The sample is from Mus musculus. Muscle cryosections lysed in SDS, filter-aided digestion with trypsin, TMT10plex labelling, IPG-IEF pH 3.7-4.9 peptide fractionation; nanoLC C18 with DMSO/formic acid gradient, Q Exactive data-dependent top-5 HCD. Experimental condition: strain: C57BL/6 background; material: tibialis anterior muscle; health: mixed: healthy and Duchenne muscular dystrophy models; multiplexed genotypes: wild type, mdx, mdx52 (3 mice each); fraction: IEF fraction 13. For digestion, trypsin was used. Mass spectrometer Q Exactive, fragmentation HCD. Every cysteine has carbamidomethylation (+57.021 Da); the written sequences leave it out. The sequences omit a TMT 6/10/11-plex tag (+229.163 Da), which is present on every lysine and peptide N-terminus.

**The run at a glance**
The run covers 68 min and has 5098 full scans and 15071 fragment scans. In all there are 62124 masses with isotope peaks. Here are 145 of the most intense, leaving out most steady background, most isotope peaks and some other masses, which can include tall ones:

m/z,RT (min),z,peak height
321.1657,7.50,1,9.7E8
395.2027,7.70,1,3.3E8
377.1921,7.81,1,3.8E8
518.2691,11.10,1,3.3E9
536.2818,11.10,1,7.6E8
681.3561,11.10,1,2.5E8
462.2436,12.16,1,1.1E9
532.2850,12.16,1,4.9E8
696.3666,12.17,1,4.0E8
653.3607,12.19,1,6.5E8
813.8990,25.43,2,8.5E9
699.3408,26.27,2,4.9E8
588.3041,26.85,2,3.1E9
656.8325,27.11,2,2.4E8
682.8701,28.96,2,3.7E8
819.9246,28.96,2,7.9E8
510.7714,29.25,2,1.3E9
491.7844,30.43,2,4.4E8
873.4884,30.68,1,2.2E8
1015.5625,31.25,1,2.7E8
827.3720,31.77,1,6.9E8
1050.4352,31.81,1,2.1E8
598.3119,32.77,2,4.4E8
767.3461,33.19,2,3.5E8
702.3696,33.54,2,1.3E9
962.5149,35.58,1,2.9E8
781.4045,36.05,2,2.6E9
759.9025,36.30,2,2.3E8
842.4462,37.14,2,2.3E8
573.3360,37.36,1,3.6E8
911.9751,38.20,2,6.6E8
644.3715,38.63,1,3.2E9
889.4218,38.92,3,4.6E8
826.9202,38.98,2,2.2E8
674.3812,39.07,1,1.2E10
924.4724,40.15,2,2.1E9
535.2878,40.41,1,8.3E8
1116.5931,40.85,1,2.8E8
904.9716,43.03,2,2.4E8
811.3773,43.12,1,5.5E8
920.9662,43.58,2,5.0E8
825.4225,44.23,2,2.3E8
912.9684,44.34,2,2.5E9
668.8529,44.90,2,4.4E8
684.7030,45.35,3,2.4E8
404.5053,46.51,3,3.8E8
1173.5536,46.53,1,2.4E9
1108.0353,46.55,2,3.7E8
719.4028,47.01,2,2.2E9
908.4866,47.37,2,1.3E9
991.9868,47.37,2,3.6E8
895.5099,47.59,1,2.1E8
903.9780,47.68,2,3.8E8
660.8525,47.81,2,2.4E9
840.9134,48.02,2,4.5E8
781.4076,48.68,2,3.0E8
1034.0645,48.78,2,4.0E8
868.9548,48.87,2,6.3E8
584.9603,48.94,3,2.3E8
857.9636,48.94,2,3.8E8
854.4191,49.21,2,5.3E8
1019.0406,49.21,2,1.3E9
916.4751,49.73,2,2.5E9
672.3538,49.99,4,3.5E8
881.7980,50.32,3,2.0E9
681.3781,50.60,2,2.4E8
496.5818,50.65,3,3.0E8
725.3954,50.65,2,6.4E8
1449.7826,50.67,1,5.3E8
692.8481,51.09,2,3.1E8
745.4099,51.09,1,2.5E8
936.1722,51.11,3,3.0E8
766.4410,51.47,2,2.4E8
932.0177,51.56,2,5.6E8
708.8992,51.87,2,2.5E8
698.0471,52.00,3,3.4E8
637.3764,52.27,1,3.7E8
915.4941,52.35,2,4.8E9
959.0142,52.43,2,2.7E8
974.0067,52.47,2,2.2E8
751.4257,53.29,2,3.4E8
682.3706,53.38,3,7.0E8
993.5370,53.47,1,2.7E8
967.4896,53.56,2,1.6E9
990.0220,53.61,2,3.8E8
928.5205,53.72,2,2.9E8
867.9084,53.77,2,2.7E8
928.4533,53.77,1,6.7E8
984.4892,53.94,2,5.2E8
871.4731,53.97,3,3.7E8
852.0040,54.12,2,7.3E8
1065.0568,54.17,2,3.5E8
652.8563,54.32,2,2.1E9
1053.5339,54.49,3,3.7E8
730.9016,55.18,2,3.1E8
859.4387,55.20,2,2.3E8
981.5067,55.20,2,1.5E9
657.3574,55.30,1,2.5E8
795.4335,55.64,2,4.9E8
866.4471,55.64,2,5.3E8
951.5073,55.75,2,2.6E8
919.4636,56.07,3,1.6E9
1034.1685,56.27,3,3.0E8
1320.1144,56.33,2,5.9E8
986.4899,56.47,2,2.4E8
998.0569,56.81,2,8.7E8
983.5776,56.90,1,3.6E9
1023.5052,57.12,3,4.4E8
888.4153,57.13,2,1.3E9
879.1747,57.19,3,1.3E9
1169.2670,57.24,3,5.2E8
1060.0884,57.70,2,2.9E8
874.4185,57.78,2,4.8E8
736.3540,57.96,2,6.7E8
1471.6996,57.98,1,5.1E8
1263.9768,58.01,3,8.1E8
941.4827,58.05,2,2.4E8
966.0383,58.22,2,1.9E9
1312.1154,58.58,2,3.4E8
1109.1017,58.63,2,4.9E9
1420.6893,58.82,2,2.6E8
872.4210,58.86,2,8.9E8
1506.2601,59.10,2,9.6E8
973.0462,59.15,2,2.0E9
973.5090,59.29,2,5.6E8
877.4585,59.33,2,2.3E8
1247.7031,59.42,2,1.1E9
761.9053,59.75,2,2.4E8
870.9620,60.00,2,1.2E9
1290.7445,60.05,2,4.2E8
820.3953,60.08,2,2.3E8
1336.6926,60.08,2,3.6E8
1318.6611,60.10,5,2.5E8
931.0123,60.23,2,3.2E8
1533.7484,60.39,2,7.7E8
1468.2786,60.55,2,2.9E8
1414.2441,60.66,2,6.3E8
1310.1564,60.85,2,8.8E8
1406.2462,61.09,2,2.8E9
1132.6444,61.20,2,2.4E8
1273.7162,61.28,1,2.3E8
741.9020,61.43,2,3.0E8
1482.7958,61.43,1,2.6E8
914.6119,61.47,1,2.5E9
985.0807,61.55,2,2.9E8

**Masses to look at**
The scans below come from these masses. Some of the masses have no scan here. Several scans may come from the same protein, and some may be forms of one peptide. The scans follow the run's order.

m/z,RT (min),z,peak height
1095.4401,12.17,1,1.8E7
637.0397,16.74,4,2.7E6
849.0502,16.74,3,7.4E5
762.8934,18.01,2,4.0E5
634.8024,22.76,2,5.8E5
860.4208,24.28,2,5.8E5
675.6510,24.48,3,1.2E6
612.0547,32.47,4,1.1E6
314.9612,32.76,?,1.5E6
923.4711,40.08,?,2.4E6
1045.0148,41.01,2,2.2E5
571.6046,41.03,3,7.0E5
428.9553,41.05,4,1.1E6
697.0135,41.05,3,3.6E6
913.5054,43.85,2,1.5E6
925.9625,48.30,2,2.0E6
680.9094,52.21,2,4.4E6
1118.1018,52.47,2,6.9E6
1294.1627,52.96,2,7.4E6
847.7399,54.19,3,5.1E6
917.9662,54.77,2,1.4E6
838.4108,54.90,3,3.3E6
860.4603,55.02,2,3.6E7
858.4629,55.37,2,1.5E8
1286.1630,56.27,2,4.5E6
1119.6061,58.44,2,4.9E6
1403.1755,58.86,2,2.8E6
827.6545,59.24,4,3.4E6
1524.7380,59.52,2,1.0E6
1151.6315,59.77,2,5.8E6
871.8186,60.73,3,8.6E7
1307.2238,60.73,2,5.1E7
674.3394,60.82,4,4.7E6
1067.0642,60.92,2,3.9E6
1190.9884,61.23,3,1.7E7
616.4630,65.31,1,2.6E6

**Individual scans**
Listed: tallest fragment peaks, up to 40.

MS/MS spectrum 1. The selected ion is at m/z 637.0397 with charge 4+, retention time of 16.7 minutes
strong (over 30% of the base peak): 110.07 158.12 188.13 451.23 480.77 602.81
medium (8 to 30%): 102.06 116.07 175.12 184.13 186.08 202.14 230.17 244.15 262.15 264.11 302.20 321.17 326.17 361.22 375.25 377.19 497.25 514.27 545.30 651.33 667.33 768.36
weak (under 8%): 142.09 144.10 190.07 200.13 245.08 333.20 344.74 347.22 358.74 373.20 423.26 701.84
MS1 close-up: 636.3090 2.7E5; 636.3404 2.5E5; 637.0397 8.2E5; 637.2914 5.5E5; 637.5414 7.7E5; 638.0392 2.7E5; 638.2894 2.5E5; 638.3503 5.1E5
Fragment assignments:
mz,ion
102.06,Imm-E
110.07,Imm-H
175.12,y1
230.17,cleaved tag
262.15,y2
326.17,y5++
358.74,b2++
361.22,y3
423.26,b3++
480.77,b4++
497.25,y4-NH3
514.27,y4
545.30,b5++
602.81,b6++
651.33,y5
667.33,b7++
701.84,b8-H2O++
768.36,b9++
Peptide: KEEDEDESDEDDHH(ox)VSR
Estimated confidence: moderate, 75%

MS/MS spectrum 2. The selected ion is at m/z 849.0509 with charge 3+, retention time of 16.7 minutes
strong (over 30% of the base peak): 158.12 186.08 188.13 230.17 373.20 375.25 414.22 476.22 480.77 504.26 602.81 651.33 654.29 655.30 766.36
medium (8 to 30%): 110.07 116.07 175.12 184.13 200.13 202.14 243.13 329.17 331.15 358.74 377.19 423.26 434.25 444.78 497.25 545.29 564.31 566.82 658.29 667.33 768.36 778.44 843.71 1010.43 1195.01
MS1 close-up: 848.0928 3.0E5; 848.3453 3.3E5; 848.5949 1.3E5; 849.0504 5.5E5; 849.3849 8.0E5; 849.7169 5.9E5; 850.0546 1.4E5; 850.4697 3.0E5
Fragment assignments:
mz,ion
110.07,Imm-H
175.12,y1
230.17,cleaved tag
358.74,b2++
423.26,b3++
480.77,b4++
497.25,y4-NH3
545.29,b5++
602.81,b6++
651.33,y5
667.33,b7++
766.36,y6
768.36,b9++
1010.43,y8
Peptide: KEEDEDESDEDDHH(ox)VSR
Estimated confidence: weak, 50%
Next best: KEEDEDESDEDDH(ox)HVSR [very weak, 20%]
Same sequence; the site is what is uncertain.

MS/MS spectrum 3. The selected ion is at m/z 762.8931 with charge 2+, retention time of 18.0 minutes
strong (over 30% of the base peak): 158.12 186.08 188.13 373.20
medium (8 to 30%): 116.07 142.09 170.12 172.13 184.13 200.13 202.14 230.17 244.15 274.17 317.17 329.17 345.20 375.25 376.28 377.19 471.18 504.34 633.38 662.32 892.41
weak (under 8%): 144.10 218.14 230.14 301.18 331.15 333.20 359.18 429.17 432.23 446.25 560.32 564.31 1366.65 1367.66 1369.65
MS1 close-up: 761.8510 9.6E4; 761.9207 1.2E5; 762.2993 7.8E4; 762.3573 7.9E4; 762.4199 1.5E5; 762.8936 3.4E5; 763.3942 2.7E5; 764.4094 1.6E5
Fragment assignments:
mz,ion
230.17,cleaved tag
345.20,b1
373.20,y4-NH3++
376.28,y1
432.23,b2
504.34,y2
633.38,y3
662.32,b4
892.41,b6
Peptide: DSTETEEQK
Estimated confidence: very strong, 99%

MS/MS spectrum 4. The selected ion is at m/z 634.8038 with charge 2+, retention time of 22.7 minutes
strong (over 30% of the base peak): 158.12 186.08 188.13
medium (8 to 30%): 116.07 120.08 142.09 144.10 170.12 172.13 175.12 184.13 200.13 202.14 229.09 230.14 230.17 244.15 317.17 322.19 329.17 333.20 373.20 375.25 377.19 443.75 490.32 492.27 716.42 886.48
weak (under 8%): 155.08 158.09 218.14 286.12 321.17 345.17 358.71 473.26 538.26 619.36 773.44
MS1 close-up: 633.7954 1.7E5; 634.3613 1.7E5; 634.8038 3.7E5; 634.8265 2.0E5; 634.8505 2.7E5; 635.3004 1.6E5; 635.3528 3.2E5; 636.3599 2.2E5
Fragment assignments:
mz,ion
120.08,Imm-F
158.09,y1-NH3
175.12,y1
230.17,cleaved tag
322.19,y2
473.26,b2
538.26,y4
Peptide: QDEESEFR
Estimated confidence: strong, 90%

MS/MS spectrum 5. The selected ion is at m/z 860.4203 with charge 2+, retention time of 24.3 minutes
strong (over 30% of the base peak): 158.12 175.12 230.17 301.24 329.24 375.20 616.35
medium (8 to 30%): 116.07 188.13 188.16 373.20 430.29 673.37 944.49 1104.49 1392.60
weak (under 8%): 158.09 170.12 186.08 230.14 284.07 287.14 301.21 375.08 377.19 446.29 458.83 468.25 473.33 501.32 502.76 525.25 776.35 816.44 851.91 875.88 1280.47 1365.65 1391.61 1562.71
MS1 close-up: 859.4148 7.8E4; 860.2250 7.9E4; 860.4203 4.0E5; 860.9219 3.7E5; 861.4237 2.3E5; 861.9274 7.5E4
Fragment assignments:
mz,ion
158.09,y1-NH3
175.12,y1
230.17,cleaved tag
287.14,y2-NH3
301.24,a1
329.24,b1
375.20,y3
430.29,b2
473.33,a3
501.32,b3
616.35,b4
673.37,b5
776.35,y7
816.44,b6
851.91,precursor-NH3++
944.49,b7
1104.49,y10
1391.61,y13
Peptide: VTADGE(me)QTGQDAER
Estimated confidence: strong, 90%

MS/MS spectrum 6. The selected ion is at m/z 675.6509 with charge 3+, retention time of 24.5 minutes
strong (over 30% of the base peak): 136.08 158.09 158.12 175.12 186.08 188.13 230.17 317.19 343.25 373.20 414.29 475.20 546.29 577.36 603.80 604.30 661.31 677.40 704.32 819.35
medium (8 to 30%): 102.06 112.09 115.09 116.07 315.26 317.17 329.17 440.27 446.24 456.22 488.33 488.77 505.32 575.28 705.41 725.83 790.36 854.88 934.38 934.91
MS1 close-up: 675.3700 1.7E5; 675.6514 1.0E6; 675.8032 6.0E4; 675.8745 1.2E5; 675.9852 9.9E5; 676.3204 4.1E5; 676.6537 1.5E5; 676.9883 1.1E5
Fragment assignments:
mz,ion
102.06,Imm-E
112.09,Imm-R-NH3
136.08,Imm-Y
158.09,y1-NH3
175.12,y1
230.17,cleaved tag
315.26,a1
317.19,y3
343.25,b1
414.29,b2
446.24,y4
488.77,b6++
546.29,b7++
575.28,y5
577.36,b3
603.80,b8++
604.30,b8++ isotope
661.31,b9++
704.32,y6
705.41,b4
725.83,b10++
790.36,b11++
819.35,y7
854.88,b12++
934.38,y8
Peptide: IAYQRN(deam)DDDEEEAAR
Estimated confidence: strong, 90%

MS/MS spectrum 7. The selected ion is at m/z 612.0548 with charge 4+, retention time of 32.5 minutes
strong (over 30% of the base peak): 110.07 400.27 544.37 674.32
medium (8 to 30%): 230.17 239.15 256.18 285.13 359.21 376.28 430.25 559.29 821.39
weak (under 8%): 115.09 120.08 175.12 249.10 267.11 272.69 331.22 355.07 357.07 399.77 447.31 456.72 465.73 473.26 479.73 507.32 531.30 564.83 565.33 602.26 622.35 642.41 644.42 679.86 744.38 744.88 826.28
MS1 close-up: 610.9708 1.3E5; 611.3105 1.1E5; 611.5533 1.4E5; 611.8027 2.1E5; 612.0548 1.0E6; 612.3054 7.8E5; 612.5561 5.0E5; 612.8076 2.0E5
Fragment assignments:
mz,ion
110.07,Imm-H
120.08,Imm-F
230.17,cleaved tag
249.10,int. HE-H2O
256.18,int. VR
267.11,int. HE
272.69,y3++
285.13,int. FH
331.22,a1
359.21,b1
376.28,y1
400.27,y5++
430.25,b2
447.31,y2
479.73,b6++
507.32,y7++
531.30,a3
544.37,y3
559.29,b3
564.83,y8++
565.33,y8++ isotope
622.35,y9++
674.32,b4
679.86,y10++
744.38,y11++
744.88,y11++ isotope
821.39,b5
Peptide: EAEN(deam)FHEDDDVDVRPAK
Estimated confidence: very strong, 99%

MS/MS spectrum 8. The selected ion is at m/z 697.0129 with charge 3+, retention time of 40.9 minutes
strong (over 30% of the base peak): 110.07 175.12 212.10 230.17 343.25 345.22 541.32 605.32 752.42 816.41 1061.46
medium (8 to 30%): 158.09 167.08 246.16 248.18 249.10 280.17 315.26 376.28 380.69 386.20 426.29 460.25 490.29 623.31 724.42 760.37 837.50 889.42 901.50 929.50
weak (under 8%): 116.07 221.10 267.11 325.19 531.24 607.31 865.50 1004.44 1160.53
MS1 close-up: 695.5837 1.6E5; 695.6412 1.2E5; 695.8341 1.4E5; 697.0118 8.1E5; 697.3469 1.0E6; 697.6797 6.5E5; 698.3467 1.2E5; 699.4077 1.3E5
Fragment assignments:
mz,ion
110.07,Imm-H
158.09,y1-NH3
175.12,y1
212.10,int. PN
230.17,cleaved tag
246.16,y2
249.10,int. EH-H2O
267.11,int. EH
315.26,a1
325.19,int. PNI
343.25,b1
345.22,y3
380.69,y6++
426.29,b2-CH4SO
460.25,y4
490.29,b2
531.24,y9++
541.32,b3-CH4SO
605.32,b3
623.31,y5
752.42,b5-CH4SO
760.37,y6
816.41,b5
865.50,b6-CH4SO
889.42,y7
901.50,a6
929.50,b6
1004.44,y8
1061.46,y9
1160.53,y10
Peptide: IM(ox)DPNIVGN(deam)EHYDVAR
Estimated confidence: very strong, 99%

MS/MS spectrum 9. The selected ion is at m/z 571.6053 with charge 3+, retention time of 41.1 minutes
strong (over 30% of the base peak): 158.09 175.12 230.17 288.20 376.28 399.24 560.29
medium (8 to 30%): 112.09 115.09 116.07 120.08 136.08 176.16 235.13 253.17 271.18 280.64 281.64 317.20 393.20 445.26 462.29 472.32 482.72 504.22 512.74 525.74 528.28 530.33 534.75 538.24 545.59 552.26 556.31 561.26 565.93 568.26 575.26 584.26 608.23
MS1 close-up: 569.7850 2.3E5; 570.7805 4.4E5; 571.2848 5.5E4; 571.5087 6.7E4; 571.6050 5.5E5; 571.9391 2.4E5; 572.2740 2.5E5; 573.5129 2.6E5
Fragment assignments:
mz,ion
112.09,Imm-R-NH3
158.09,y1-NH3
175.12,y1
230.17,cleaved tag
271.18,y2-NH3
288.20,y2
317.20,b1
399.24,y3-H2O
445.26,b2
512.74,y9++
560.29,b3
565.93,precursor-NH3+++
568.26,y10-H2O++
Peptide: SQDEVAQAAEELR, carrying a calcium ion in place of two protons (+37.947 Da) at an undetermined site
Estimated confidence: strong, 90%

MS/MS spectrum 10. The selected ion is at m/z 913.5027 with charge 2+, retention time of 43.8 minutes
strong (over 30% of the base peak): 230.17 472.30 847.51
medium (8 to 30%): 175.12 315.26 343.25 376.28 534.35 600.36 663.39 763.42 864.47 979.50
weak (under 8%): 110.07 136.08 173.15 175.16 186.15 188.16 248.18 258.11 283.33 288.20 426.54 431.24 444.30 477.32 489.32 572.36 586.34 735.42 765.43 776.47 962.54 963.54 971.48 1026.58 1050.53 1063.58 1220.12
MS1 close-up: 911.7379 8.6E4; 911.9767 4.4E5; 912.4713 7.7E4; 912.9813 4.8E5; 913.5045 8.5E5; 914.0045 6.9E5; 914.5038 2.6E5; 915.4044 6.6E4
Fragment assignments:
mz,ion
136.08,Imm-Y
230.17,cleaved tag
258.11,int. EQ
315.26,a1
343.25,b1
376.28,y1
444.30,a2
472.30,b2
477.32,y2
534.35,y3
572.36,a3
600.36,b3
663.39,y4
735.42,a4
763.42,b4
776.47,y5
847.51,y6
864.47,b5
962.54,y7
963.54,y7 isotope
979.50,b6
1050.53,b7
1063.58,y8
Peptide: LEQYTN(deam)AIEGTK
Estimated confidence: very strong, 99%

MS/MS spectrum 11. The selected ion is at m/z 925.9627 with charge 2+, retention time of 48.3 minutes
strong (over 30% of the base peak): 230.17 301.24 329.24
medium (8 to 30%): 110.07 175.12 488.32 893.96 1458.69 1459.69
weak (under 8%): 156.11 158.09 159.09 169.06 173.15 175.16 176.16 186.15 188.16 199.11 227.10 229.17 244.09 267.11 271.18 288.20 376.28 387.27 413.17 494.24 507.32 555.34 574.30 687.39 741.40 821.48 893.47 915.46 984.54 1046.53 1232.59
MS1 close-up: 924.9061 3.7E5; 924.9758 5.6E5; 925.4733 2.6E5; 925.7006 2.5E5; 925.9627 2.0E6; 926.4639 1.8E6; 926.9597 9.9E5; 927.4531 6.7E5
Fragment assignments:
mz,ion
158.09,y1-NH3
159.09,Imm-W
175.12,y1
230.17,cleaved tag
271.18,y2-NH3
288.20,y2
301.24,a1
329.24,b1
387.27,y3
413.17,int. PEAN(deam)
488.32,y4
555.34,b3
741.40,b5
893.96,precursor-CH4SO++
915.46,b7
1046.53,y9-CH4SO
1232.59,y11-CH4SO
1458.69,y13-CH4SO
1459.69,y13-CH4SO isotope
Peptide: VPEAN(deam)SSWM(ox)DTVIR
Estimated confidence: moderate, 80%
Next best: VPEAN(deam)SSW(ox)MDTVIR [very weak, 15%]
Same sequence; the site is what is uncertain.

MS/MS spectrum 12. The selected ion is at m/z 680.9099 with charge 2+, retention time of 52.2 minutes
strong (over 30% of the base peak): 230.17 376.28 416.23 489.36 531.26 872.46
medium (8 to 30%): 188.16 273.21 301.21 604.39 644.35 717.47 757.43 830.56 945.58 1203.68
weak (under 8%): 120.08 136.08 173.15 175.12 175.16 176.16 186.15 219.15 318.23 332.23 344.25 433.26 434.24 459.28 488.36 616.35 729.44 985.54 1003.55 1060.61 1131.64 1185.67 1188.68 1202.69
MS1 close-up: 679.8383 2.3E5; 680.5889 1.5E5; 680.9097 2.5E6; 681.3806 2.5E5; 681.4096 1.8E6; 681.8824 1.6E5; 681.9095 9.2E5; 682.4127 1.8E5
Fragment assignments:
mz,ion
230.17,cleaved tag
273.21,a1
301.21,b1
376.28,y1
416.23,b2
489.36,y2
531.26,b3
604.39,y3
616.35,a4
644.35,b4
717.47,y4
729.44,a5
757.43,b5
830.56,y5
872.46,b6
945.58,y6
985.54,b7
1060.61,y7
Peptide: ADDILDLK
Estimated confidence: very strong, 99%

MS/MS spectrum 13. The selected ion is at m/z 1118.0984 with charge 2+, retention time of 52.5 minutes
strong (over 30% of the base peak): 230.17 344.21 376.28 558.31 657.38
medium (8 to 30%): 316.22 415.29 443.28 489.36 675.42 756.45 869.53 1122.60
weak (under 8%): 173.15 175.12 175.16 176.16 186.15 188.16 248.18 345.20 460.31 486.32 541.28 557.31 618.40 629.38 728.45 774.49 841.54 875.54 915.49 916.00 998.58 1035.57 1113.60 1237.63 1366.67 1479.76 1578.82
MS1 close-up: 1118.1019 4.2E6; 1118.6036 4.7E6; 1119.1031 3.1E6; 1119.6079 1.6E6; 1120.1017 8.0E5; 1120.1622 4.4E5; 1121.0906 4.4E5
Fragment assignments:
mz,ion
230.17,cleaved tag
316.22,a1
344.21,b1
376.28,y1
415.29,a2
443.28,b2
489.36,y2
541.28,b3-NH3
558.31,b3
618.40,y3
629.38,a4
657.38,b4
675.42,y4
728.45,a5
756.45,b5
774.49,y5
841.54,a6
869.53,b6
875.54,y6
998.58,b7
1035.57,y7
1113.60,b8
1122.60,y8
1237.63,y9
1366.67,y10
1479.76,y11
1578.82,y12
Peptide: NVDVVLEDSCTVGEIK
Estimated confidence: very strong, 99%

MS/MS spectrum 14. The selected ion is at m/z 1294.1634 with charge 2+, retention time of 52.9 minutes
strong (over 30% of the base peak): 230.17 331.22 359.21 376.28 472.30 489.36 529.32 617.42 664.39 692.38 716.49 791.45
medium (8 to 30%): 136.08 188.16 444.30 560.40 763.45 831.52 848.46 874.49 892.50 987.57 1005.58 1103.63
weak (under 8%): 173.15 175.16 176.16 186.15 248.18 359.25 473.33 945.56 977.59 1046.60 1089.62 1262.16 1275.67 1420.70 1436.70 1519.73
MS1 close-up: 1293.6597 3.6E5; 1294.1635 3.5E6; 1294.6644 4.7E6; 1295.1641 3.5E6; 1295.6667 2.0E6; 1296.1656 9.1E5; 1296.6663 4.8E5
Fragment assignments:
mz,ion
136.08,Imm-Y
230.17,cleaved tag
331.22,a1
359.21,b1
359.25,y1-NH3
376.28,y1
444.30,a2
472.30,b2
489.36,y2
529.32,b3
560.40,y3
617.42,y4
664.39,a4
692.38,b4
716.49,y5
763.45,a5
791.45,b5
831.52,y6
874.49,b6-H2O
892.50,b6
945.56,y7
977.59,a7
987.57,b7-H2O
1005.58,b7
1046.60,y8
1103.63,y9
1262.16,precursor-CH4SO++
1275.67,y11
1420.70,b11-CH4SO
Peptide: ELGYVTLM(ox)CGDGTNDVGALK
Estimated confidence: very strong, 99%

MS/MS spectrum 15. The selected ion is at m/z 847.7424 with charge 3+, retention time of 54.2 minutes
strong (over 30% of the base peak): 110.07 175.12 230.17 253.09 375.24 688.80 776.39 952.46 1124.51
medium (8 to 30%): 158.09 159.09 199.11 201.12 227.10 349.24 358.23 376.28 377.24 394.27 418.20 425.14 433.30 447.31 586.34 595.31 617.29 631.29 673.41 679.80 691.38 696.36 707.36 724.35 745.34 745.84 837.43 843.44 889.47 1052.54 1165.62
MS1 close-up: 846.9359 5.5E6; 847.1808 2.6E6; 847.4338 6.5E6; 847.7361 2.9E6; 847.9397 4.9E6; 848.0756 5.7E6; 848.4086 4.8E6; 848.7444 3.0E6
Fragment assignments:
mz,ion
110.07,Imm-H
158.09,y1-NH3
159.09,Imm-W
175.12,y1
201.12,int. IS
230.17,cleaved tag
253.09,int. DH
349.24,a1
375.24,y3
377.24,b1
425.14,int. DGDH
595.31,b2
631.29,b8++
679.80,b9-H2O++
688.80,b9++
696.36,a3
724.35,b3
745.34,b10++
745.84,b10++ isotope
776.39,y7
837.43,b4
889.47,y8
952.46,b5
1052.54,y9
1124.51,b7
1165.62,y10
Peptide: FW(diox)ELDGDHDLYISQADLSR
Estimated confidence: strong, 90%

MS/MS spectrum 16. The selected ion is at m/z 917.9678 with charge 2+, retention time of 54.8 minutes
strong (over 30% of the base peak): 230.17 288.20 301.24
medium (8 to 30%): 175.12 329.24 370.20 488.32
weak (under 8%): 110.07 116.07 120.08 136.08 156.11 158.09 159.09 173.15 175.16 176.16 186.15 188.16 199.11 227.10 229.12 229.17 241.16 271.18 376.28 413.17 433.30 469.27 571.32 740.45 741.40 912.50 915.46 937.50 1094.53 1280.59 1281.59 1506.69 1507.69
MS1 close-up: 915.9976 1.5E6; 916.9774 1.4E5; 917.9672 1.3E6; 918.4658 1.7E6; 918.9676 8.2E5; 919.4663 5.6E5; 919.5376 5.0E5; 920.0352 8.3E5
Fragment assignments:
mz,ion
158.09,y1-NH3
159.09,Imm-W
175.12,y1
199.11,int. PE-CO
227.10,int. PE
230.17,cleaved tag
271.18,y2-NH3
288.20,y2
301.24,a1
329.24,b1
413.17,int. PEAN(deam)
488.32,y4
741.40,b5
915.46,b7
1094.53,y9
1280.59,y11
1281.59,y11 isotope
1506.69,y13
1507.69,y13 isotope
Peptide: VPEAN(deam)SSWMDTVIR
Estimated confidence: strong, 95%

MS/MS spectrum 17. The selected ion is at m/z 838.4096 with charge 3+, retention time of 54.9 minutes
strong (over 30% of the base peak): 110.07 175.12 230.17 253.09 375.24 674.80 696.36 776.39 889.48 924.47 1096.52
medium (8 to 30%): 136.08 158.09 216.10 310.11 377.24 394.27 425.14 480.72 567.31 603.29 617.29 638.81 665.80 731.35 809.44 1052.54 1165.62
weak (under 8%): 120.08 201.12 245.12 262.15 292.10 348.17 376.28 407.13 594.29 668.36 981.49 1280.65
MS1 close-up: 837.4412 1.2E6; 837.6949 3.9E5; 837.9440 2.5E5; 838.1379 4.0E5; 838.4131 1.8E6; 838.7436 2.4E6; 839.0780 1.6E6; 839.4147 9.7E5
Compared with scan 15, this peptide measures about 28.00 Da lighter. The peaks in common include scan 15's b1, y1, y3, y7, y8, y9 and y10. Shifted by that mass: scan 15's b2 to 567.31, b3 to 696.36, b4 to 809.44, b5 to 924.47, b7 to 1096.52.
Fragment assignments:
mz,ion
110.07,Imm-H
120.08,Imm-F
136.08,Imm-Y
158.09,y1-NH3
175.12,y1
201.12,int. IS
216.10,int. SQ
230.17,cleaved tag
245.12,y2-NH3
253.09,int. DH
262.15,y2
310.11,int. GDH
375.24,y3
377.24,b1
425.14,int. DGDH
567.31,b2
617.29,b8++
665.80,b9-H2O++
668.36,a3
674.80,b9++
696.36,b3
731.35,b10++
776.39,y7
809.44,b4
889.48,y8
924.47,b5
981.49,b6
1052.54,y9
1096.52,b7
1165.62,y10
1280.65,y11
Peptide: FW(kyn)ELDGDHDLYISQADLSR
Estimated confidence: strong, 90%

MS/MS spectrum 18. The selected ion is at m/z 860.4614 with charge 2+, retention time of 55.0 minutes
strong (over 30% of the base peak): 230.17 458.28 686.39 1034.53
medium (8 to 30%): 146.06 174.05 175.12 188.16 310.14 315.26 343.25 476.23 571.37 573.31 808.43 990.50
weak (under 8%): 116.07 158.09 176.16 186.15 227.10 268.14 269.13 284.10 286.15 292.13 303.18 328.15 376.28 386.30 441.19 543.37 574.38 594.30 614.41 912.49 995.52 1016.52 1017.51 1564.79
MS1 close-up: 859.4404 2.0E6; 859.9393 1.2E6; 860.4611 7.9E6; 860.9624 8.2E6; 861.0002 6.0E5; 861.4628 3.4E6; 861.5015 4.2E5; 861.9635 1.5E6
Fragment assignments:
mz,ion
158.09,y1-NH3
175.12,y1
227.10,int. PE
230.17,cleaved tag
286.15,y2-NH3
292.13,int. TW(kyn)
303.18,y2
310.14,int. PET-H2O
315.26,a1
328.15,int. PET
343.25,b1
458.28,b2
476.23,y3-NH3
543.37,a3
571.37,b3
594.30,y4
686.39,b4
808.43,y6
912.49,b6
995.52,b7-H2O
1016.52,y8-H2O
1034.53,y8
Peptide: LDIDPETITW(kyn)QR
Estimated confidence: strong, 90%

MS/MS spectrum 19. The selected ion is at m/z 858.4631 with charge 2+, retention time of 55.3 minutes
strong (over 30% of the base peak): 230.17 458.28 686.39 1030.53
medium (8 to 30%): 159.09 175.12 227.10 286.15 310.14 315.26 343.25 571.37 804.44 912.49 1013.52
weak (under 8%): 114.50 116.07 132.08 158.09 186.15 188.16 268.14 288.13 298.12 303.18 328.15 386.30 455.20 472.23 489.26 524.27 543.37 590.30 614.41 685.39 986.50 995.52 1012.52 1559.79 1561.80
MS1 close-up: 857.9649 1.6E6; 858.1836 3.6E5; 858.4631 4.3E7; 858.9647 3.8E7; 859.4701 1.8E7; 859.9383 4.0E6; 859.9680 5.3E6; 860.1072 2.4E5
Against scan 18, the neutral mass is about 4.00 Da lighter. Shared peaks include scan 18's b1, b2, b3, b4, b6, y1 and y2. Moved by the same mass: that scan's y4 to 590.30, y6 to 804.44, y8 to 1030.53.
Fragment assignments:
mz,ion
158.09,y1-NH3
159.09,Imm-W
175.12,y1
227.10,int. PE
230.17,cleaved tag
286.15,y2-NH3
288.13,int. TW
303.18,y2
310.14,int. PET-H2O
315.26,a1
328.15,int. PET
343.25,b1
458.28,b2
472.23,y3-NH3
489.26,y3
543.37,a3
571.37,b3
590.30,y4
686.39,b4
804.44,y6
912.49,b6
995.52,b7-H2O
1012.52,y8-H2O
1030.53,y8
Peptide: LDIDPETITWQR
Estimated confidence: very strong, 99%

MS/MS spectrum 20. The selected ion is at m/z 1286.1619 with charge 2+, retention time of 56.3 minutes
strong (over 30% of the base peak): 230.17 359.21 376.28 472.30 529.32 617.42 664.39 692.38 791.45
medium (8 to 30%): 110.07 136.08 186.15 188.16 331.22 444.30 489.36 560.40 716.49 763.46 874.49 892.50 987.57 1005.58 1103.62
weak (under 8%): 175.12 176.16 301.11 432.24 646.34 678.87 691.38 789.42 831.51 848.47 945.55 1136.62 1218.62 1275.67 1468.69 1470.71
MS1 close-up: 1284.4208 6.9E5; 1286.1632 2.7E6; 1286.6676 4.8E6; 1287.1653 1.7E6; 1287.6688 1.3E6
Relative to scan 14, this peptide measures about 16.00 Da lighter. Shared peaks include scan 14's y2, y3, y4, y5, y6, y7, y9 and y11.
Fragment assignments:
mz,ion
136.08,Imm-Y
230.17,cleaved tag
331.22,a1
359.21,b1
376.28,y1
444.30,a2
472.30,b2
489.36,y2
529.32,b3
560.40,y3
617.42,y4
664.39,a4
692.38,b4
716.49,y5
763.46,a5
791.45,b5
831.51,y6
874.49,b6-H2O
892.50,b6
945.55,y7
987.57,b7-H2O
1005.58,b7
1103.62,y9
1136.62,b8
1275.67,y11
1468.69,b11
Peptide: ELGYVTLMCGDGTNDVGALK
Estimated confidence: very strong, 99%

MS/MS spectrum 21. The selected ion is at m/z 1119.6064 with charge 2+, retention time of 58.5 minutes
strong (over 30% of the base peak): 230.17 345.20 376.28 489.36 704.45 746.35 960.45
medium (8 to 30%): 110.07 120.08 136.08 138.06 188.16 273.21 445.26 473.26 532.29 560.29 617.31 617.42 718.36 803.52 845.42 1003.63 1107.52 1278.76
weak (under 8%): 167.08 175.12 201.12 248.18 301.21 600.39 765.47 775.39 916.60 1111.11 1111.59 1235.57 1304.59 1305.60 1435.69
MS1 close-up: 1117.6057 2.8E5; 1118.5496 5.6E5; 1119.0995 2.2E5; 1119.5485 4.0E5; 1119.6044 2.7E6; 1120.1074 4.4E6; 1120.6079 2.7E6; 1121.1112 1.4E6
Fragment assignments:
mz,ion
120.08,Imm-F
201.12,int. SL
230.17,cleaved tag
345.20,b1
376.28,y1
445.26,a2
473.26,b2
489.36,y2
532.29,a3
560.29,b3
600.39,y3-NH3
617.31,b4
617.42,y3
704.45,y4
718.36,a5
746.35,b5
803.52,y5
845.42,b6
916.60,y6
960.45,b7
1003.63,y7
1107.52,b8
1235.57,b9
1278.76,y9
1304.59,b10-H2O
1305.60,b10-H2O isotope
1435.69,b11
Peptide: DQSGEVDFQSLVSQLK
Estimated confidence: very strong, 99%

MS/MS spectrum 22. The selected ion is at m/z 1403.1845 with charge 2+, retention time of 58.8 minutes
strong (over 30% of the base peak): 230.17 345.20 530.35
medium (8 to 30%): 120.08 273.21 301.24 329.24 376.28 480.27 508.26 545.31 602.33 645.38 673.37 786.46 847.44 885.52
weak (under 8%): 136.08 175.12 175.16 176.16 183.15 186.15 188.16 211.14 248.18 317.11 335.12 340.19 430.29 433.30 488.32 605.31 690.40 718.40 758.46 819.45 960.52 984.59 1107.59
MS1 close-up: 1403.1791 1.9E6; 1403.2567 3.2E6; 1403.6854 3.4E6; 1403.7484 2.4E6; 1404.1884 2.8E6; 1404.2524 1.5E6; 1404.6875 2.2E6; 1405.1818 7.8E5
Fragment assignments:
mz,ion
120.08,Imm-F
136.08,Imm-Y
183.15,int. PL-CO
211.14,int. PL
230.17,cleaved tag
340.19,int. PLE
345.20,b1
376.28,y1
433.30,y2
480.27,a2
508.26,b2
530.35,y3
605.31,b3
645.38,y4
690.40,a4
718.40,b4
819.45,a5
847.44,b5
960.52,b6
1107.59,b7
Peptide: DYPLELFMSQCYGNVNDPGK
Estimated confidence: very strong, 99%

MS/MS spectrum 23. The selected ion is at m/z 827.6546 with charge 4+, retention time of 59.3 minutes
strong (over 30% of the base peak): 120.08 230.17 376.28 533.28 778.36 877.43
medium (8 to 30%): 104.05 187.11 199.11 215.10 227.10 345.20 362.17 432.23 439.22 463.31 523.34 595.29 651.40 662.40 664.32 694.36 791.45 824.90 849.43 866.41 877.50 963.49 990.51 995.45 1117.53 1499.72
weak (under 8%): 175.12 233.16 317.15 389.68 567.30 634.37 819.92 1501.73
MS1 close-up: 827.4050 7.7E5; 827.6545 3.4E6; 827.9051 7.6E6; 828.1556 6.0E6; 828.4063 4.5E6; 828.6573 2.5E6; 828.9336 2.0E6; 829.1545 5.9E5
Fragment assignments:
mz,ion
104.05,Imm-M
120.08,Imm-F
199.11,int. PT
227.10,int. PE
230.17,cleaved tag
376.28,y1
523.34,y2
533.28,b3
634.37,y3-NH3
651.40,y3
664.32,b4
778.36,b5
824.90,y11++
849.43,a6
877.43,b6
877.50,y5
990.51,b7
995.45,y15-NH3++
Peptide: SSEMNVLIPTEGGDFNEFPVPEQFK plus a calcium ion in place of two protons (+37.947 Da), site not determined
Estimated confidence: weak, 40%

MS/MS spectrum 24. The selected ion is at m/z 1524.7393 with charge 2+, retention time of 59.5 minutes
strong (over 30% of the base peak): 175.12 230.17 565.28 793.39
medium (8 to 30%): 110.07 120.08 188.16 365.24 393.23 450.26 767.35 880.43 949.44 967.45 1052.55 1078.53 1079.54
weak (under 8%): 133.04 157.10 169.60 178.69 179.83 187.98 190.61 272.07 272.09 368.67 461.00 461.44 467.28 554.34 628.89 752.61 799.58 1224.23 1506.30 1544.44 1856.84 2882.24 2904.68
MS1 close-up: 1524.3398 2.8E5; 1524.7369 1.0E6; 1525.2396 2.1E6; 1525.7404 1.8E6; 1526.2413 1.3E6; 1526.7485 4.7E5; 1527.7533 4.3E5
Fragment assignments:
mz,ion
120.08,Imm-F
133.04,Imm-C(cam)
175.12,y1
230.17,cleaved tag
365.24,a1
393.23,b1
450.26,b2
565.28,b3
767.35,y6
793.39,b5
880.43,b6
949.44,b7-H2O
967.45,b7
1078.53,y9
1079.54,y9 isotope
Peptide: YGDLDSSLISFGPCQTPTLGFCVER
Estimated confidence: strong, 90%

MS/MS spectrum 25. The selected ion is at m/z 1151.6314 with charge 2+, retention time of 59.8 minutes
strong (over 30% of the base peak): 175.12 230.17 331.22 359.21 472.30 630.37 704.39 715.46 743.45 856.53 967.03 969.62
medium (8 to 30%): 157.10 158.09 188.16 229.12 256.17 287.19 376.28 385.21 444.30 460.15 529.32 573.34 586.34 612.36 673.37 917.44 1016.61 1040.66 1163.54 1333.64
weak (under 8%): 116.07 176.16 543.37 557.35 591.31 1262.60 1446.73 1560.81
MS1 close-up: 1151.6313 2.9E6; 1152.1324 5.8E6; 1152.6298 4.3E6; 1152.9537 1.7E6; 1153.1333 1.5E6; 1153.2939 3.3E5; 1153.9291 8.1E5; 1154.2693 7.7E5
Fragment assignments:
mz,ion
158.09,y1-NH3
175.12,y1
229.12,int. DI
230.17,cleaved tag
331.22,a1
359.21,b1
444.30,a2
460.15,int. PSCD
472.30,b2
573.34,b3
591.31,y5
612.36,b4-H2O
630.37,b4
704.39,y6
715.46,a5
743.45,b5
856.53,b6
969.62,b7
1040.66,b8
1163.54,y10
1262.60,y11
1333.64,y12
1446.73,y13
Peptide: EITGLLLAVPSCDISLTDR
Estimated confidence: very strong, 99%

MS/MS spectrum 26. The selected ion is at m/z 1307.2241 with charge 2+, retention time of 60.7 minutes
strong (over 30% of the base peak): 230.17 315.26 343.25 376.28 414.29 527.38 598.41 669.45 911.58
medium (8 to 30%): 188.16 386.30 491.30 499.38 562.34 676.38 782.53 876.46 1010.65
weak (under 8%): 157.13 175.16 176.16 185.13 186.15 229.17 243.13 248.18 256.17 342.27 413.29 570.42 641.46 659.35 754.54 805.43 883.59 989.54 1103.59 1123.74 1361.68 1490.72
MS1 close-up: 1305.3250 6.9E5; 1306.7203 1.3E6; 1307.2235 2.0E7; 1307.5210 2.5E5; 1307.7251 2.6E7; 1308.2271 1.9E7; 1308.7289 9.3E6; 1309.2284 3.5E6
Fragment assignments:
mz,ion
157.13,int. AI-CO
185.13,int. AI
230.17,cleaved tag
243.13,int. LE
256.17,int. AIA
315.26,a1
343.25,b1
376.28,y1
386.30,a2
414.29,b2
491.30,y2
499.38,a3
527.38,b3
562.34,y3
570.42,a4
598.41,b4
641.46,a5
659.35,y4-NH3
669.45,b5
676.38,y4
754.54,a6
782.53,b6
805.43,y5
876.46,y6
883.59,a7
911.58,b7
989.54,y7
1010.65,b8
1103.59,y8
1123.74,b9
1361.68,y10
1490.72,y11
Peptide: IAIAALEVLEEENLAENADK
Estimated confidence: very strong, 99%

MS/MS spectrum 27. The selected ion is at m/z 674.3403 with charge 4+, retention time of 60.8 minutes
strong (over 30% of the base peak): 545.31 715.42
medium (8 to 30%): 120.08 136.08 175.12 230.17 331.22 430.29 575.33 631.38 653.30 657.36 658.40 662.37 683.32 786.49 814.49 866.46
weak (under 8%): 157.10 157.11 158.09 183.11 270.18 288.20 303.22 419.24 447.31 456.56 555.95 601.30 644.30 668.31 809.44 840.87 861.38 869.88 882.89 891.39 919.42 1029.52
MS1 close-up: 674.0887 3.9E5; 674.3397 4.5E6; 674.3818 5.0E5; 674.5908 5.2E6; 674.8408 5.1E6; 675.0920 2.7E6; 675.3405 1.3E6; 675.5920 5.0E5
Fragment assignments:
mz,ion
120.08,Imm-F
136.08,Imm-Y
157.10,int. GV
157.11,y1-H2O
158.09,y1-NH3
175.12,y1
230.17,cleaved tag
270.18,int. IGV
288.20,y2
303.22,a1
331.22,b1
419.24,y3
430.29,b2
545.31,b3
575.33,y5
658.40,b4
662.37,y6
715.42,b5
786.49,a6
809.44,y7
814.49,b6
840.87,y15++
866.46,y8
882.89,y16-NH3++
891.39,y16++
1029.52,y9
Peptide: TVDIGVVTAEDALNYGFSGVMLR plus a calcium ion in place of two protons (+37.947 Da), site not determined
Estimated confidence: strong, 90%

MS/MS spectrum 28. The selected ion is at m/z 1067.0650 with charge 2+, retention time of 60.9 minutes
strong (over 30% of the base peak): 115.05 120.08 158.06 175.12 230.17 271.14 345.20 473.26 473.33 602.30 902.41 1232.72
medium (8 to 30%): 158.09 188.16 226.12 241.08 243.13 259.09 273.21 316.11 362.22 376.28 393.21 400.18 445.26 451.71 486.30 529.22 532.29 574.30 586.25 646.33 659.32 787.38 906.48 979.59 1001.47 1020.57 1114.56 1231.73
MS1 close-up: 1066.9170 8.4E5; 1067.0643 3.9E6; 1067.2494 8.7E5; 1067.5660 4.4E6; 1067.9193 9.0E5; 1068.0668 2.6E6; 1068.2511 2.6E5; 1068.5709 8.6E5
Fragment assignments:
mz,ion
120.08,Imm-F
158.09,y1-NH3
175.12,y1
230.17,cleaved tag
345.20,b1
400.18,int. GQDV
445.26,a2
473.26,b2
532.29,y4-NH3
574.30,a3
602.30,b3
646.33,y5
659.32,b4
787.38,b5
902.41,b6
906.48,y7
1001.47,b7
1114.56,b8
1231.73,y10
1232.72,y10 isotope
Peptide: DQEGQDVLLFID(-h2o)NIFR
Estimated confidence: strong, 90%

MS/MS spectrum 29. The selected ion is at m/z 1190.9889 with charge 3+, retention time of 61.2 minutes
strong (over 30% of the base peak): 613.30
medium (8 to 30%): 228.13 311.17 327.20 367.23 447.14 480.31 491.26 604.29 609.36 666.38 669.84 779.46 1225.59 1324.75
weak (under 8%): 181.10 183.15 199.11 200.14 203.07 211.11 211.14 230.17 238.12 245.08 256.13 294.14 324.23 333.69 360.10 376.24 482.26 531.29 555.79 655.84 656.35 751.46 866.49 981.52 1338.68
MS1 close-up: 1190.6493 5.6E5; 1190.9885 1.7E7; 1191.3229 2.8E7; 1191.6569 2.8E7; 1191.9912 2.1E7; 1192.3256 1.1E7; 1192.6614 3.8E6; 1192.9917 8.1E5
Fragment assignments:
mz,ion
181.10,int. PT-H2O
183.15,int. LP-CO
199.11,int. PT
200.14,int. IN-CO
203.07,int. SD
211.14,int. LP
228.13,int. IN
230.17,cleaved tag
238.12,int. PTG-H2O
245.08,int. DE
256.13,int. PTG
324.23,int. PIL
333.69,b4++
360.10,int. DED
367.23,b1
447.14,int. SDED
480.31,b2
482.26,b7-H2O++
491.26,b7++
531.29,y4
555.79,b8++
604.29,b9-H2O++
609.36,b3
613.30,b9++
666.38,b4
669.84,b10++
751.46,a5
779.46,b5
866.49,b6
981.52,b7
1225.59,b9
1324.75,y11
1338.68,b10
Peptide: HLEGISDEDIINITLPTGVPILLELDENLR
Estimated confidence: strong, 90%

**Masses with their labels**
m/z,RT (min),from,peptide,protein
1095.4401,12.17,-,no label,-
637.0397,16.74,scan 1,KEEDEDESDEDDHH(ox)VSR (uncertain),"Hrc, if the peptide is right"
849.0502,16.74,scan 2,KEEDEDESDEDDHH(ox)VSR (uncertain),"Hrc, if the peptide is right"
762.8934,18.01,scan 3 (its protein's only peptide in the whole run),DSTETEEQK,Prrc2c (rests on one peptide)
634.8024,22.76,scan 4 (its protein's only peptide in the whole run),QDEESEFR,Spout1 (rests on one peptide)
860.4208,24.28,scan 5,VTADGE(me)QTGQDAER,Lama2
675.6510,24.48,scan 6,IAYQRN(deam)DDDEEEAAR,Cald1
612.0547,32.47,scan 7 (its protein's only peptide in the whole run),EAEN(deam)FHEDDDVDVRPAK,Nexn (rests on one peptide)
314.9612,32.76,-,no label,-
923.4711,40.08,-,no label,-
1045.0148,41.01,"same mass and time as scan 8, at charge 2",IM(ox)DPNIVGN(deam)EHYDVAR,Atp5f1b
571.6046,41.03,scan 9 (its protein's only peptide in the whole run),SQDEVAQAAEELR with a calcium ion in place of two protons (+37.947 Da) (unlocalised),Col6a6 (rests on one peptide)
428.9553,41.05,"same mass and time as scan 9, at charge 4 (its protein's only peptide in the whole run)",SQDEVAQAAEELR with a calcium ion in place of two protons (+37.947 Da) (unlocalised),Col6a6 (rests on one peptide)
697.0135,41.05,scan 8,IM(ox)DPNIVGN(deam)EHYDVAR,Atp5f1b
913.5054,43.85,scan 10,LEQYTN(deam)AIEGTK,Cald1
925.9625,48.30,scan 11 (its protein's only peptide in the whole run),VPEAN(deam)SSWM(ox)DTVIR (site uncertain),Dlat (rests on one peptide)
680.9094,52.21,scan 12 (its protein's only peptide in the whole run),ADDILDLK,Cog4 (rests on one peptide)
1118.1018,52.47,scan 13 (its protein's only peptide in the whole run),NVDVVLEDSCTVGEIK,Faf1 (rests on one peptide)
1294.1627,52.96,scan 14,ELGYVTLM(ox)CGDGTNDVGALK,Atp13a1
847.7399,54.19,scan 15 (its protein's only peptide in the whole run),FW(diox)ELDGDHDLYISQADLSR,Ppp2r3a (rests on one peptide)
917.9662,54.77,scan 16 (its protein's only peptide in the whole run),VPEAN(deam)SSWMDTVIR,Dlat (rests on one peptide)
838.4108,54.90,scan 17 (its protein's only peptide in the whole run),FW(kyn)ELDGDHDLYISQADLSR,Ppp2r3a (rests on one peptide)
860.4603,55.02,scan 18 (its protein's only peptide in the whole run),LDIDPETITW(kyn)QR,Mthfd1 (rests on one peptide)
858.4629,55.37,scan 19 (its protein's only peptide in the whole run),LDIDPETITWQR,Mthfd1 (rests on one peptide)
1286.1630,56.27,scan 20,ELGYVTLMCGDGTNDVGALK,Atp13a1
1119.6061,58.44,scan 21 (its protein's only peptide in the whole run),DQSGEVDFQSLVSQLK,Phka1 (rests on one peptide)
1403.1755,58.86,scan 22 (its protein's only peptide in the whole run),DYPLELFMSQCYGNVNDPGK,Bckdha (rests on one peptide)
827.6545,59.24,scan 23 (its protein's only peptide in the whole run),SSEMNVLIPTEGGDFNEFPVPEQFK with a calcium ion in place of two protons (+37.947 Da) (unlocalised) (only a guess),"Cap1, if the peptide is right (rests on one peptide)"
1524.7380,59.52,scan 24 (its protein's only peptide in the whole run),YGDLDSSLISFGPCQTPTLGFCVER,Top3b (rests on one peptide)
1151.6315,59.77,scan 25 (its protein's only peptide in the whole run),EITGLLLAVPSCDISLTDR,Kank2 (rests on one peptide)
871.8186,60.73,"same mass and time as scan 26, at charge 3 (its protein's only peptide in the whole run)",IAIAALEVLEEENLAENADK,Oat (rests on one peptide)
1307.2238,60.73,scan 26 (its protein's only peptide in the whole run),IAIAALEVLEEENLAENADK,Oat (rests on one peptide)
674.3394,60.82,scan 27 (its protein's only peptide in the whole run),TVDIGVVTAEDALNYGFSGVMLR with a calcium ion in place of two protons (+37.947 Da); the site is not settled,Ndufs2 (rests on one peptide)
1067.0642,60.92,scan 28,DQEGQDVLLFID(-h2o)NIFR,Atp5f1b
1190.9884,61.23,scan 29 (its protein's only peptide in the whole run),HLEGISDEDIINITLPTGVPILLELDENLR,Bpgm (rests on one peptide)
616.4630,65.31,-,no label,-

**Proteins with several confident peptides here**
- Scans 6 and 10: 2 peptides of Caldesmon 1 (Cald1, E9QA16). These scans cover residues 25-39 and 422-433 of its 536 residues.
- Scans 8 and 28: 2 peptides of ATP synthase F(1) complex catalytic subunit beta, mitochondrial (Atp5f1b, P56480). These scans cover residues 295-310 and 407-422 of its 529 residues.